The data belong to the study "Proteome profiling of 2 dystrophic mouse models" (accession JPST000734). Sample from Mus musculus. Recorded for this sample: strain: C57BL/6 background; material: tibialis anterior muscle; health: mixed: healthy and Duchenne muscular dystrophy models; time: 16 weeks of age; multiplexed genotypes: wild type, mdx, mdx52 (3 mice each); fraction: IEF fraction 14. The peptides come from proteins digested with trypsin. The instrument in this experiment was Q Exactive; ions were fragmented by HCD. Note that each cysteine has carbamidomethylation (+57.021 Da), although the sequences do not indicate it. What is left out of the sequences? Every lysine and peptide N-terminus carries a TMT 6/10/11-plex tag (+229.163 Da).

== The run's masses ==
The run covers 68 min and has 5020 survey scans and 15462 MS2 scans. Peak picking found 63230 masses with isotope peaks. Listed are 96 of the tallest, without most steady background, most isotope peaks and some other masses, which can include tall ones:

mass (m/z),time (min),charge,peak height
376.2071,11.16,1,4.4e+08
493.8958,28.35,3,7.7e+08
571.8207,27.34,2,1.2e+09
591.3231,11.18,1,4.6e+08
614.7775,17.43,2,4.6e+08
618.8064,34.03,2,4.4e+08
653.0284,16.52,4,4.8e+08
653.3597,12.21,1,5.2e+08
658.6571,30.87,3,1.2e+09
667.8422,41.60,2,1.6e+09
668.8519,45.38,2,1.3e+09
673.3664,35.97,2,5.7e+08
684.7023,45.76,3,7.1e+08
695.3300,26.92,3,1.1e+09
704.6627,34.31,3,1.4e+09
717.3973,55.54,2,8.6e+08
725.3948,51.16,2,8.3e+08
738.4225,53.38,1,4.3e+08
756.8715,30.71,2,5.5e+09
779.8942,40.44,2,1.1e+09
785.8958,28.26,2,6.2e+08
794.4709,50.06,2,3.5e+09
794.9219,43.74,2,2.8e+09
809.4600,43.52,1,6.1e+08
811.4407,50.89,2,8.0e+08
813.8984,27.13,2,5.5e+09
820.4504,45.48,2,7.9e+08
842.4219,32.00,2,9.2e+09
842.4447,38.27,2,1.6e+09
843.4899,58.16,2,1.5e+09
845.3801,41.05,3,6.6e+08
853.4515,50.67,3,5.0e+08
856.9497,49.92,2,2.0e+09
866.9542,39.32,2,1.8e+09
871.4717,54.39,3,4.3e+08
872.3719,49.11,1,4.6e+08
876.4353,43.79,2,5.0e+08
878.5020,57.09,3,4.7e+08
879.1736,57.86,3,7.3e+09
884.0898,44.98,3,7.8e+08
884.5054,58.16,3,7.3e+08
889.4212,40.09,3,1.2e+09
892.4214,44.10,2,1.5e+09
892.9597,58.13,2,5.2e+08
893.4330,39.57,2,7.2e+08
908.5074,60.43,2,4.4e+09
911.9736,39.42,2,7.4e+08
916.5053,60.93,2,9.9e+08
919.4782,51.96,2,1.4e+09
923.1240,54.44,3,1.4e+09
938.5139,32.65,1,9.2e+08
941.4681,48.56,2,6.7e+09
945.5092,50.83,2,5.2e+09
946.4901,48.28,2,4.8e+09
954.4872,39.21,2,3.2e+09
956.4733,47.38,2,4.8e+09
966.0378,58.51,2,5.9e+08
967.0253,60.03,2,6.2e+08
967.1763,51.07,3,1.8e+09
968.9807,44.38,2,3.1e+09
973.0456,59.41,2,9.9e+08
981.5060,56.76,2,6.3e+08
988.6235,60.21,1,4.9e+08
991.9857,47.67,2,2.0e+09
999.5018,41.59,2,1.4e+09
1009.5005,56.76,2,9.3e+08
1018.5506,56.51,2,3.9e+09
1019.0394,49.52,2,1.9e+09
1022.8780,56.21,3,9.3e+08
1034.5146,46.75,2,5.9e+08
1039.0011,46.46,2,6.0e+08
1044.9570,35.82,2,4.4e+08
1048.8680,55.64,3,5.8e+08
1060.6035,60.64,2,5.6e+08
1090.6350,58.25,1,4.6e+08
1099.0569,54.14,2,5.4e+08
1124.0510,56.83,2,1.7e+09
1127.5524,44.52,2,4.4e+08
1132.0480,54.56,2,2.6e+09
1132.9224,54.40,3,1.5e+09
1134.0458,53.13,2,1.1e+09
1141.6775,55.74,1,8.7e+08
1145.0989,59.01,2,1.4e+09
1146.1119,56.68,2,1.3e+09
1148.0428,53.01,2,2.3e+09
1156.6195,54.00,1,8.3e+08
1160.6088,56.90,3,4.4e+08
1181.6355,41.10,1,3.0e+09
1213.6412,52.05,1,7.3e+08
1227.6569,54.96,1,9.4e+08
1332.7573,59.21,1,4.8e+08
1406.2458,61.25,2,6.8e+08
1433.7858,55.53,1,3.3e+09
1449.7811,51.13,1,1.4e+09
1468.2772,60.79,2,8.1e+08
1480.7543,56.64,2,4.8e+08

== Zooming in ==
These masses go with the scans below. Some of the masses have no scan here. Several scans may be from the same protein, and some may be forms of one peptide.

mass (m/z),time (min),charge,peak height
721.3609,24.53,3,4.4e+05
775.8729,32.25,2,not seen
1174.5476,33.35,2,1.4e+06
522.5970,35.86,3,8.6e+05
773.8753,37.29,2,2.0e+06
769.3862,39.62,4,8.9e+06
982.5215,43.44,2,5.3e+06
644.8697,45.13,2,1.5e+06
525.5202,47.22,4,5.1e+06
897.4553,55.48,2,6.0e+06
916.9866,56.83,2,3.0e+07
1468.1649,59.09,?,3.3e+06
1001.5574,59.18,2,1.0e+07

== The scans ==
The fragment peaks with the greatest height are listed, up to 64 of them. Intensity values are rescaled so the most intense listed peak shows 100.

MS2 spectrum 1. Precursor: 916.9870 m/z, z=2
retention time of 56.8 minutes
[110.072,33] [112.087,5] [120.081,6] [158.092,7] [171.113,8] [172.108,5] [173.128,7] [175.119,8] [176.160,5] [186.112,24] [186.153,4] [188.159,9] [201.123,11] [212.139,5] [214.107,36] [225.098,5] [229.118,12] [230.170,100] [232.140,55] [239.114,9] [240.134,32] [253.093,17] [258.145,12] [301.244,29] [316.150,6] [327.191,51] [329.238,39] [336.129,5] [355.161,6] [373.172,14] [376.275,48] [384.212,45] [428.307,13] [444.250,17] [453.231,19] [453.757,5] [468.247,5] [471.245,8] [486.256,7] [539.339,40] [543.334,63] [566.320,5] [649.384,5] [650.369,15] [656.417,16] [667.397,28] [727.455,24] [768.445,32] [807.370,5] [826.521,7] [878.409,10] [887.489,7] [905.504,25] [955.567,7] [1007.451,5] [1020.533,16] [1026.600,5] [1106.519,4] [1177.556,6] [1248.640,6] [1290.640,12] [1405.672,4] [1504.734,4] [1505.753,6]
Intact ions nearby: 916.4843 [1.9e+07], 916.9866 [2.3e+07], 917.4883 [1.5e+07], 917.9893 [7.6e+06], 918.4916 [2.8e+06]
Matched peaks: 175.119 y1+ +R | 232.140 y2+ +G | 807.370 y8+ | 878.409 y9+ +A | 1007.451 y10+ +E | 1106.519 y11+ +V | 1177.556 y12+ +A | 1290.640 y13+ +L | 1405.672 y14+ +D | 1504.734 y15+ +V | 329.238 b1+ +V | 428.307 b2+ +V | 543.334 b3+ +D | 656.417 b4+ +L | 727.455 b5+ +A | 826.521 b6+ +V | 955.567 b7+ +E | 1026.600 b8+ +A | 158.092 y1-NH3+ | 301.244 a1+ | 112.087 immonium R-NH3 | 120.081 immonium F | 230.170 whole tag
Matches:
  VVDLAVEAAGFGQDGR, 0.99
Protein: Cytosolic endo-beta-N-acetylglucosaminidase (Engase, Q8BX80)

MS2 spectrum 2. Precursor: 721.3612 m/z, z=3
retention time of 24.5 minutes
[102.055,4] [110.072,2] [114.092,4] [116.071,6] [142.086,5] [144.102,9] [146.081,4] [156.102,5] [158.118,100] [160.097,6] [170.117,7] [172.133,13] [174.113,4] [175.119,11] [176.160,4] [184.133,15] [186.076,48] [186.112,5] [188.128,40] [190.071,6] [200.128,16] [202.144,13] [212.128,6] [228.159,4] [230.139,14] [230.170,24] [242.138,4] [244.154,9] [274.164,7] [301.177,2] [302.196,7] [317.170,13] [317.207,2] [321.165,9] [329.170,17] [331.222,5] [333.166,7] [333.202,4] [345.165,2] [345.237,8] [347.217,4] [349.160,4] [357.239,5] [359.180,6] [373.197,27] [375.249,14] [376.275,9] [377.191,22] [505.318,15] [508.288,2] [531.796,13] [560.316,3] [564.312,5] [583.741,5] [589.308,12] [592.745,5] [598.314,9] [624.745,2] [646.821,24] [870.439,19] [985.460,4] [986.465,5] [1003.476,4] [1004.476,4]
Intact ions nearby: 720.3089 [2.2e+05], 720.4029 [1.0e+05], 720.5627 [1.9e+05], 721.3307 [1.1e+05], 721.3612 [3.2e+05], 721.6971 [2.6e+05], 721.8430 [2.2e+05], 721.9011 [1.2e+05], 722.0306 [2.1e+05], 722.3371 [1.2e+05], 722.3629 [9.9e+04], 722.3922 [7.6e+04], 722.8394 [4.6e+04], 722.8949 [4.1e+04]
Matched peaks: 376.275 y1+ +K | 505.318 y2+ +E | 870.439 y5+ +SYD | 985.460 y6+ +N[Deamidated] | 531.796 b6++ | 589.308 b7++ +D | 646.821 b8++ +N[Deamidated] | 244.154 y2-H2O++ | 102.055 immonium E | 230.170 whole tag | 986.465 y6+ M+1
Matches:
  GSEKSDDN[Deamidated]SYDEK, 0.55
Protein: Serine--tRNA ligase, cytoplasmic (Sars1, P26638), if the peptide is right

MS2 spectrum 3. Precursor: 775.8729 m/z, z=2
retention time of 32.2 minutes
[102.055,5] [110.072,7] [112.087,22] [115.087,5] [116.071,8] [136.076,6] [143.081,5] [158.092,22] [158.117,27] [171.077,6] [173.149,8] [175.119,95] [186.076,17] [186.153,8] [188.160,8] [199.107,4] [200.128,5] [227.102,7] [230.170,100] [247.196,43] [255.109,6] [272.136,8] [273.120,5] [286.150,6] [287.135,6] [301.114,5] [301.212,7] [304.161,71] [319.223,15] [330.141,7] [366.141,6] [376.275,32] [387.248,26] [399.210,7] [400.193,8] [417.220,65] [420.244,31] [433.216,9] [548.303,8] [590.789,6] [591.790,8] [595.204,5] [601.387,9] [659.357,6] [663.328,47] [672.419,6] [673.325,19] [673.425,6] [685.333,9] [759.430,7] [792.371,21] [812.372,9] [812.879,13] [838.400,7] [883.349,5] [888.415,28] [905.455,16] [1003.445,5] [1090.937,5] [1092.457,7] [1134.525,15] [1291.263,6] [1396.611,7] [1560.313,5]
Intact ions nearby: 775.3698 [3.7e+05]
Matched peaks: 175.119 y1+ +R | 417.220 y3+ +QN | 888.415 y7+ | 1003.445 y8+ +D | 420.244 b1+ +W[Trp->Kynurenin] | 548.303 b2+ +Q | 663.328 b3+ +D | 792.371 b4+ +E | 905.455 b5+ +L | 1134.525 b7+ +ND | 158.092 y1-NH3+ | 272.136 y2-NH3+ | 399.210 y3-H2O+ | 400.193 y3-NH3+ | 102.055 immonium E | 112.087 immonium R-NH3 | 230.170 whole tag
Matches:
  W[Trp->Kynurenin]QDELNDQNR, 0.90
Protein: Cytosolic endo-beta-N-acetylglucosaminidase (Engase, Q8BX80)

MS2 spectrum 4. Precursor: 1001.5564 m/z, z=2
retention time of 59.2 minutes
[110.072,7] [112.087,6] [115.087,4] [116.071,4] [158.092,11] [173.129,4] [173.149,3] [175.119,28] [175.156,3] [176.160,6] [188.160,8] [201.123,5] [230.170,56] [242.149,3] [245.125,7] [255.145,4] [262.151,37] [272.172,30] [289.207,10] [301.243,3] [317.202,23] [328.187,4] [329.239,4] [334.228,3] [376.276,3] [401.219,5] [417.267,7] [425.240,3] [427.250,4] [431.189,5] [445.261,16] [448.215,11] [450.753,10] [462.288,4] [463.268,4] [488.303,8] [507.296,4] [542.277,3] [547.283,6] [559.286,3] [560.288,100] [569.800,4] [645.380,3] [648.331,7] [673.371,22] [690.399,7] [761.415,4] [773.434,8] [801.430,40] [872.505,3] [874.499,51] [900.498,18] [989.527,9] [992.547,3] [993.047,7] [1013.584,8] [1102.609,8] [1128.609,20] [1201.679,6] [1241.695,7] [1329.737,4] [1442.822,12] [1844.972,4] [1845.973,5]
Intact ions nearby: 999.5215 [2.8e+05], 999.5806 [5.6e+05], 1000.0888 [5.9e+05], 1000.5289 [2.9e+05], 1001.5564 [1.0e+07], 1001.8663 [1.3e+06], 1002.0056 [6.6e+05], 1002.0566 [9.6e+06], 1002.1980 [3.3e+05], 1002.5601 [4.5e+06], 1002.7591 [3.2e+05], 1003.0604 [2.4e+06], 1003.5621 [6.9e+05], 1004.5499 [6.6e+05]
Matched peaks: 175.119 y1+ +R | 1201.679 y10+ | 1329.737 y11+ +Q | 1442.822 y12+ +L | 445.261 b3+ +GSA | 560.288 b4+ +D | 673.371 b5+ +L | 801.430 b6+ +Q | 158.092 y1-NH3+ | 427.250 b3-H2O+ | 542.277 b4-H2O+ | 417.267 a3+ | 645.380 a5+ | 773.434 a6+ | 992.547 parent-H2O++ | 993.047 parent-NH3++ | 112.087 immonium R-NH3 | 230.170 whole tag
Matches:
  GSADLQEDVVLMRALR, 0.90
Protein: Dynein, axonemal, heavy chain 10 (Dnah10, D3YYQ8)

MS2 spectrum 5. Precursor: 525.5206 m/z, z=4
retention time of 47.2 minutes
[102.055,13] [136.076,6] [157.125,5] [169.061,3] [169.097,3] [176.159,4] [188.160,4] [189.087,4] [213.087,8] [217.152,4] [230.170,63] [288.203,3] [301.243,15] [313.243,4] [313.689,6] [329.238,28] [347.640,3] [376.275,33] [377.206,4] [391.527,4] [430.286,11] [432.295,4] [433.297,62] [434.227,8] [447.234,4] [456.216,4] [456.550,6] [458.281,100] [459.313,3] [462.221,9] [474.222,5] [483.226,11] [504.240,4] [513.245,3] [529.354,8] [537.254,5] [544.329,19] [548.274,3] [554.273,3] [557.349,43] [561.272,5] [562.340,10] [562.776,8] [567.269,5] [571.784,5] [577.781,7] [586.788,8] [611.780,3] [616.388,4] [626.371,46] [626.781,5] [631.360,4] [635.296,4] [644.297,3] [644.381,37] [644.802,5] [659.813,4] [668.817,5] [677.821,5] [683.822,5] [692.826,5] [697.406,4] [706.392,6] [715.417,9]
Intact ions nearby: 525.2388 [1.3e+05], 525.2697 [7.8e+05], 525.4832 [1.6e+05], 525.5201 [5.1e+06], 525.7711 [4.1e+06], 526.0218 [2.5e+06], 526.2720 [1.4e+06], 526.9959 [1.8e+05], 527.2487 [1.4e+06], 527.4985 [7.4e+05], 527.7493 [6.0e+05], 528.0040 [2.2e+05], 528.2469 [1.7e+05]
Matched peaks: 376.275 y1+ +K | 433.297 y2+ +G | 217.152 y2++ | 562.340 y3+ +E | 706.392 y5+ +GS | 537.254 y8++ +SIE[Cation:Ca] | 586.788 y9++ +V | 644.297 y10++ +D | 692.826 y11++ +P | 329.238 b1+ +V | 458.281 b2+ +E | 557.349 b3+ +V | 644.381 b4+ +S | 715.417 b5+ +A | 544.329 y3-H2O+ | 631.360 y4-H2O+ | 577.781 y9-H2O++ | 635.296 y10-H2O++ | 683.822 y11-H2O++ | 626.371 b4-H2O+ | 697.406 b5-H2O+ | 301.243 a1+ | 430.286 a2+ | 529.354 a3+ | 616.388 a4+ | 169.097 int AP | 213.087 int PD | 102.055 immonium E | 230.170 whole tag
Matches:
  VEVSAPDVSIEGSEGK with a calcium ion in place of two protons (+37.947 Da) (unlocalised), 0.90
Protein: AHNAK nucleoprotein (Ahnak, E9Q616)

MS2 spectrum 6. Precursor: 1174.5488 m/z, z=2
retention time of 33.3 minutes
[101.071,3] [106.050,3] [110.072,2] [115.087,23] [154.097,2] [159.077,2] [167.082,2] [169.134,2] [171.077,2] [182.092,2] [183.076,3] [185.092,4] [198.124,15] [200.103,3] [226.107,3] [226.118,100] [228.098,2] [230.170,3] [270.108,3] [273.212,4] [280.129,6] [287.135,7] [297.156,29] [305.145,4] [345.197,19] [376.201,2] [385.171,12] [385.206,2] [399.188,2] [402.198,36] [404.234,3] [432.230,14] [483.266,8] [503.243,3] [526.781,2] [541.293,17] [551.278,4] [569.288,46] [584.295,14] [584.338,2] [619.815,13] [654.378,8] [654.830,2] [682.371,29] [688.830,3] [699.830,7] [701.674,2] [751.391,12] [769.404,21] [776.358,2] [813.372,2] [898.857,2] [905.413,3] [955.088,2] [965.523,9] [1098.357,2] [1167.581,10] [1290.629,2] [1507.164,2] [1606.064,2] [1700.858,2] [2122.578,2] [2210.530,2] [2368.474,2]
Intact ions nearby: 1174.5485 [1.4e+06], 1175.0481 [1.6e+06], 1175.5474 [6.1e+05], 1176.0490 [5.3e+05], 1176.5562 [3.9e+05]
Matched peaks: 106.050 y1+ +S | 305.145 y3+ +QA | 402.198 y4+ +P | 503.243 y5+ +T | 345.197 b1+ +D | 432.230 b2+ +S | 569.288 b3+ +H | 682.371 b4+ +I | 769.404 b5+ +S | 965.523 b7+ +PV | 1167.581 b9+ +SD | 619.815 b10++ +A | 699.830 b11++ +C | 159.077 y2-H2O+ | 287.135 y3-H2O+ | 385.171 y4-NH3+ | 551.278 b3-H2O+ | 751.391 b5-H2O+ | 813.372 b14-H2O++ | 404.234 a2+ | 541.293 a3+ | 654.378 a4+ | 167.082 int SP-H2O | 185.092 int SP | 198.124 int PQ-CO | 200.103 int QA | 226.118 int PQ | 297.156 int PQA | 399.188 int PVSD | 101.071 immonium Q | 110.072 immonium H | 230.170 whole tag
Matches:
  DSHISPVSDACSTGTTTPQAS, 0.99
Protein: Nascent polypeptide-associated complex subunit alpha, muscle-specific form (Naca, P70670)

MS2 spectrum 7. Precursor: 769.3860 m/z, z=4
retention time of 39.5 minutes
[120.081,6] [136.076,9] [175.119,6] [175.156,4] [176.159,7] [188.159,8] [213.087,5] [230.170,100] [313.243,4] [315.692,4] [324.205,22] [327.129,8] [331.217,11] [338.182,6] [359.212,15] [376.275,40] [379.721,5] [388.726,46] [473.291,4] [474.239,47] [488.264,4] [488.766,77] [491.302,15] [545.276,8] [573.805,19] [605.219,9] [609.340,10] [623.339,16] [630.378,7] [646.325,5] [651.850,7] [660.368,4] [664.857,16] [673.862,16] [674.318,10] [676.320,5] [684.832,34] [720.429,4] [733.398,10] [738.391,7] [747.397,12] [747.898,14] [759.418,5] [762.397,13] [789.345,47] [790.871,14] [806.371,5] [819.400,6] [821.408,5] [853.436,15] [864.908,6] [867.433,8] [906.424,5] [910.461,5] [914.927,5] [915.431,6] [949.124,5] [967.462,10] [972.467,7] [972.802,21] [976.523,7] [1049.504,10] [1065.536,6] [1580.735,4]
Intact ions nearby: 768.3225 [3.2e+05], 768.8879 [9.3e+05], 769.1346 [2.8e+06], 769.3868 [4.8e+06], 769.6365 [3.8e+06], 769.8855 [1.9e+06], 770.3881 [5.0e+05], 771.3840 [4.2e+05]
Matched peaks: 376.275 y1+ +K | 491.302 y2+ +D | 324.205 y3++ +R | 388.726 y4++ +E | 976.523 y6+ +AE | 488.766 y6++ | 684.832 y9++ +NYD | 1580.735 y11+ +PD | 790.871 y11++ | 914.927 y13++ +TF | 762.397 y15+++ +KV | 867.433 y18+++ +AED | 359.212 b1+ +E | 474.239 b2+ +D | 545.276 b3+ +A | 674.318 b4+ +E | 789.345 b5+ +D | 573.805 b6++ +K | 623.339 b7++ +V | 673.862 b8++ +T | 747.397 b9++ +F | 853.436 b11++ +PD | 910.461 b12++ +N | 1049.504 b14++ +YD | 473.291 y2-H2O+ | 630.378 y3-NH3+ | 315.692 y3-NH3++ | 759.418 y4-NH3+ | 379.721 y4-H2O++ | 676.320 y9-NH3++ | 906.424 y13-NH3++ | 664.857 b8-H2O++ | 738.391 b9-H2O++ | 331.217 a1+ | 646.325 a4+ | 213.087 int PD | 327.129 int PDN | 605.219 int PDNYD | 120.081 immonium F | 136.076 immonium Y | 230.170 whole tag | 747.898 b9++ M+1 | 915.431 y13++ M+1
Matches:
  EDAEDKVTFPDNYDAEERDK with an M+1 precursor, 0.99
Protein: Inactive ADP-ribosyltransferase ARH2 (Adprhl1, Q8BGK2)

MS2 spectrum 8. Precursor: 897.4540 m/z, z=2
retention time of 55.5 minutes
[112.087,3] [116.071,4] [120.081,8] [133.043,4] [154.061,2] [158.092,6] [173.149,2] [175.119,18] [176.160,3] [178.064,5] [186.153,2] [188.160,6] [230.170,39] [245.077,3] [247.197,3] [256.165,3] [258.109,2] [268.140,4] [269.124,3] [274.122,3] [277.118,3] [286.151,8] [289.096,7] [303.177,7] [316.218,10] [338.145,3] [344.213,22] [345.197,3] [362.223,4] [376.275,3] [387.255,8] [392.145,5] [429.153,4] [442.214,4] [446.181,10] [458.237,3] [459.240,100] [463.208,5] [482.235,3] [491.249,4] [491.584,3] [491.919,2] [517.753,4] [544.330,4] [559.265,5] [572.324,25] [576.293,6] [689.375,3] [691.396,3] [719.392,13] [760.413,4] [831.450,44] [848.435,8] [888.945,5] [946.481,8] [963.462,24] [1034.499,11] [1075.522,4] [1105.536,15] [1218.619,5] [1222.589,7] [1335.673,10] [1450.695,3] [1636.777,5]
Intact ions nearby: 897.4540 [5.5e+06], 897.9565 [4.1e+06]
Matched peaks: 175.119 y1+ +R | 303.177 y2+ +Q | 463.208 y3+ +C | 576.293 y4+ +L | 689.375 y5+ +I | 760.413 y6+ +A | 831.450 y7+ +A | 946.481 y8+ +D | 1075.522 y9+ +E | 1222.589 y10+ +F | 1335.673 y11+ +I | 1450.695 y12+ +D | 344.213 b1+ +N | 459.240 b2+ +D | 572.324 b3+ +I | 719.392 b4+ +F | 848.435 b5+ +E | 963.462 b6+ +D | 1034.499 b7+ +A | 1105.536 b8+ +A | 1218.619 b9+ +I | 158.092 y1-NH3+ | 286.151 y2-NH3+ | 446.181 y3-NH3+ | 559.265 y4-NH3+ | 442.214 b2-NH3+ | 316.218 a1+ | 544.330 a3+ | 691.396 a4+ | 888.945 parent-NH3++ | 245.077 int ED | 256.165 int AAI | 258.109 int DAA | 274.122 int LC | 277.118 int FE | 289.096 int CQ | 392.145 int FED | 112.087 immonium R-NH3 | 120.081 immonium F | 133.043 immonium C(cam) | 230.170 whole tag
Matches:
  NDIFEDAAILCQR, 0.99
Protein: Exocyst complex component 5 (Exoc5, Q3TPX4)

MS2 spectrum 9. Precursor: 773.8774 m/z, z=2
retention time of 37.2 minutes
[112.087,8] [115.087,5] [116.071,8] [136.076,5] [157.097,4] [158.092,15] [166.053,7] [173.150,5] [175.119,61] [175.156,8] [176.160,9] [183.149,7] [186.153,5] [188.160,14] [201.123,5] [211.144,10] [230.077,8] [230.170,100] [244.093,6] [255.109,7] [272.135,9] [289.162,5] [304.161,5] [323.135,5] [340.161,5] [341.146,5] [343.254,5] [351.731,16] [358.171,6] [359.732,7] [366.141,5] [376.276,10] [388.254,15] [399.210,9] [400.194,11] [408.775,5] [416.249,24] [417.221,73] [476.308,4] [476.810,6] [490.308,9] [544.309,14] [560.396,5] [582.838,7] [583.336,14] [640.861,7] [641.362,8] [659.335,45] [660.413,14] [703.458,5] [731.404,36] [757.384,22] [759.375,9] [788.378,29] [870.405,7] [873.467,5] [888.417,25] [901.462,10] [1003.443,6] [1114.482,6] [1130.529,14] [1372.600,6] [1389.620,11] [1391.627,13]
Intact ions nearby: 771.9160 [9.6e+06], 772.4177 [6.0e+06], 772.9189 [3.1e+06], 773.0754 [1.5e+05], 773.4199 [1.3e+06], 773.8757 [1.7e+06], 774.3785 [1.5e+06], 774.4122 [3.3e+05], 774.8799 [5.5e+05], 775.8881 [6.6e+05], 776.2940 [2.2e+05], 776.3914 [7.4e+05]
Compared with scan 3, the neutral mass is about 3.99 Da lighter. Recurring here: scan 3's y1+, y3+, y7+ and y8+. Moved by the same mass: that scan's b1+ to 416.249, b2+ to 544.309, b3+ to 659.335, b4+ to 788.378, b5+ to 901.462.
Matched peaks: 175.119 y1+ +R | 289.162 y2+ +N | 417.221 y3+ +Q | 759.375 y6+ +LND | 888.417 y7+ +E | 1003.443 y8+ +D | 416.249 b1+ +W | 544.309 b2+ +Q | 659.335 b3+ +D | 788.378 b4+ +E | 901.462 b5+ +L | 1130.529 b7+ +ND | 158.092 y1-NH3+ | 272.135 y2-NH3+ | 399.210 y3-H2O+ | 400.194 y3-NH3+ | 870.405 y7-H2O+ | 1114.482 y9-NH3+ | 388.254 a1+ | 873.467 a5+ | 230.077 int ND | 244.093 int QD | 112.087 immonium R-NH3 | 230.170 whole tag
Matches:
  WQDELNDQNR, 0.99
Protein: Cytosolic endo-beta-N-acetylglucosaminidase (Engase, Q8BX80)

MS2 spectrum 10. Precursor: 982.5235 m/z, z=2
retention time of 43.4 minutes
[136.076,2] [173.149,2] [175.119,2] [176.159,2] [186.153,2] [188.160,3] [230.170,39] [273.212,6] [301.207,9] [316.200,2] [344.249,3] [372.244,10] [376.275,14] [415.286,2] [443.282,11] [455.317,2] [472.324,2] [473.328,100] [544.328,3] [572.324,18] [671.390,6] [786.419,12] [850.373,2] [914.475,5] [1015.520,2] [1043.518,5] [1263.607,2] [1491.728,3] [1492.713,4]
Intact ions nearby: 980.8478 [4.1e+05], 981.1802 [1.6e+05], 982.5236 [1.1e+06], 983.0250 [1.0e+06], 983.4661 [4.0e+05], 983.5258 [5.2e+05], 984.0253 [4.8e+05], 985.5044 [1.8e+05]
Matched peaks: 376.275 y1+ +K | 473.328 y2+ +P | 301.207 b1+ +A | 372.244 b2+ +A | 443.282 b3+ +A | 572.324 b4+ +E | 671.390 b5+ +V | 786.419 b6+ +N[Deamidated] | 914.475 b7+ +Q | 1043.518 b8+ +E | 1263.607 b10+ +YG | 1491.728 b12+ +LD | 455.317 y2-H2O+ | 273.212 a1+ | 344.249 a2+ | 415.286 a3+ | 544.328 a4+ | 1015.520 a8+ | 136.076 immonium Y | 230.170 whole tag
Matches:
  AAAEVN[Deamidated]QEYGLDPK, 0.99
Protein: Fumarate hydratase, mitochondrial (Fh, P97807)

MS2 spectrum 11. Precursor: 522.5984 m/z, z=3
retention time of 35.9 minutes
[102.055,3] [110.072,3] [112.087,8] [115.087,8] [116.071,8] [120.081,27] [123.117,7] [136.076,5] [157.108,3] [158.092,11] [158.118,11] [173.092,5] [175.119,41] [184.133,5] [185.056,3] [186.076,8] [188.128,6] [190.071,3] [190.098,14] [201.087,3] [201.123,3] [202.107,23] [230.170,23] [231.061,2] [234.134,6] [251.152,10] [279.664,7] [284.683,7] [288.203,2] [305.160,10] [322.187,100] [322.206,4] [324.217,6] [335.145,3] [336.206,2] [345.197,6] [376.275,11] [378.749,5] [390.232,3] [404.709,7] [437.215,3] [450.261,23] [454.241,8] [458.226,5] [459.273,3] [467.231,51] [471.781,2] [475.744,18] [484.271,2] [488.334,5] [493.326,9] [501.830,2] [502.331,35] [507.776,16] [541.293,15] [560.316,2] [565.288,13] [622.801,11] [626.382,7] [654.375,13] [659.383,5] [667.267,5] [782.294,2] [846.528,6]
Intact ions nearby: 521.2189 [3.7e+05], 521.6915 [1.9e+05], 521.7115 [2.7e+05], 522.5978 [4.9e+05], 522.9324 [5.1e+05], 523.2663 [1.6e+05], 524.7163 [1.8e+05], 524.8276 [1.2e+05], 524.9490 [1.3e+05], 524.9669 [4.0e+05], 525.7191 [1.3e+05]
Matched peaks: 175.119 y1+ +R | 322.187 y2+ +F | 437.215 y3+ +D | 667.267 y5+ +DD | 782.294 y6+ +D | 345.197 b1+ +D | 251.152 b2++ +R | 279.664 b3++ +G | 336.206 b4++ +I | 450.261 b6++ +ID | 507.776 b7++ +D | 565.288 b8++ +D | 622.801 b9++ +D | 157.108 y1-H2O+ | 158.092 y1-NH3+ | 305.160 y2-NH3+ | 484.271 b2-NH3+ | 541.293 b3-NH3+ | 654.375 b4-NH3+ | 231.061 int DD | 112.087 immonium R-NH3 | 120.081 immonium F | 230.170 whole tag
Matches:
  DRGIIDDDDFR, 0.99
Protein: Terminal uridylyltransferase 7 (Tut7, Q5BLK4)

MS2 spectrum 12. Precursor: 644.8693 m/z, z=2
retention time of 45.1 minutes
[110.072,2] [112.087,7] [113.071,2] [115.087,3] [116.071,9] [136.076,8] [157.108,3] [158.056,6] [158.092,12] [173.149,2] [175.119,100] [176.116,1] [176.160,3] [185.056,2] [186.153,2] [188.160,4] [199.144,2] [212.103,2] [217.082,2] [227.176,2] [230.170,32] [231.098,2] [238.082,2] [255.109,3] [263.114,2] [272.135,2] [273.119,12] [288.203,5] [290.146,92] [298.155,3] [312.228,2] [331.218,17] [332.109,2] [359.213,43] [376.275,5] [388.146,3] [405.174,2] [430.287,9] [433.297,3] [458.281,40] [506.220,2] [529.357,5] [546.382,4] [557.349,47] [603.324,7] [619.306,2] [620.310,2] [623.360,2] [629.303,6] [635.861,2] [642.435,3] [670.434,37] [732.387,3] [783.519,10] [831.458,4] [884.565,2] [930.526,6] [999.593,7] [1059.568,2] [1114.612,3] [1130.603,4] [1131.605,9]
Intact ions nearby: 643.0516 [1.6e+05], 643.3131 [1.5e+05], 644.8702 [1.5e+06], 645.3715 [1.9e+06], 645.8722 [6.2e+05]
Matched peaks: 175.119 y1+ +R | 290.146 y2+ +D | 405.174 y3+ +D | 506.220 y4+ +T | 619.306 y5+ +L | 732.387 y6+ +L | 831.458 y7+ +V | 930.526 y8+ +V | 359.213 b1+ +E | 458.281 b2+ +V | 557.349 b3+ +V | 670.434 b4+ +L | 783.519 b5+ +L | 884.565 b6+ +T | 999.593 b7+ +D | 1114.612 b8+ +D | 157.108 y1-H2O+ | 158.092 y1-NH3+ | 272.135 y2-H2O+ | 273.119 y2-NH3+ | 388.146 y3-NH3+ | 331.218 a1+ | 430.287 a2+ | 529.357 a3+ | 642.435 a4+ | 635.861 parent-H2O++ | 199.144 int VV | 217.082 int TD | 227.176 int LL | 312.228 int VVL | 332.109 int TDD | 112.087 immonium R-NH3 | 230.170 whole tag
Matches:
  EVVLLTDDR, 0.99
Protein: Telomerase-binding protein EST1A (Smg6, P61406)

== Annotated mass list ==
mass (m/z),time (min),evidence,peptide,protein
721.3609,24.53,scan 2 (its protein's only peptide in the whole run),GSEKSDDN[Deamidated]SYDEK (uncertain),"Sars1, if the peptide is right (rests on one peptide)"
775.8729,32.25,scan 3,W[Trp->Kynurenin]QDELNDQNR,Engase
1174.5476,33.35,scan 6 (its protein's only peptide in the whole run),DSHISPVSDACSTGTTTPQAS,Naca (rests on one peptide)
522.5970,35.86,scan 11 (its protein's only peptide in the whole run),DRGIIDDDDFR,Tut7 (rests on one peptide)
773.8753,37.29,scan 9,WQDELNDQNR,Engase
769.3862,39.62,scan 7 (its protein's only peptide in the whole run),EDAEDKVTFPDNYDAEERDK with an M+1 precursor,Adprhl1 (rests on one peptide)
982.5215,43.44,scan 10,AAAEVN[Deamidated]QEYGLDPK,Fh
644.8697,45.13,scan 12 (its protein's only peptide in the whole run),EVVLLTDDR,Smg6 (rests on one peptide)
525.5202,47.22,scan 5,VEVSAPDVSIEGSEGK with a calcium ion in place of two protons (+37.947 Da) (unlocalised),Ahnak
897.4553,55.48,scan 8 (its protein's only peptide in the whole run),NDIFEDAAILCQR,Exoc5 (rests on one peptide)
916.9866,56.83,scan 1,VVDLAVEAAGFGQDGR,Engase
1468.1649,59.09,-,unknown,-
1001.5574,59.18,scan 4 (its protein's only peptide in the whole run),GSADLQEDVVLMRALR,Dnah10 (rests on one peptide)

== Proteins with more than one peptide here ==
- Scans 1, 3 and 9: 2 peptides of Cytosolic endo-beta-N-acetylglucosaminidase (Engase, Q8BX80). These scans cover residues 274-283 and 688-703 of its 734 residues.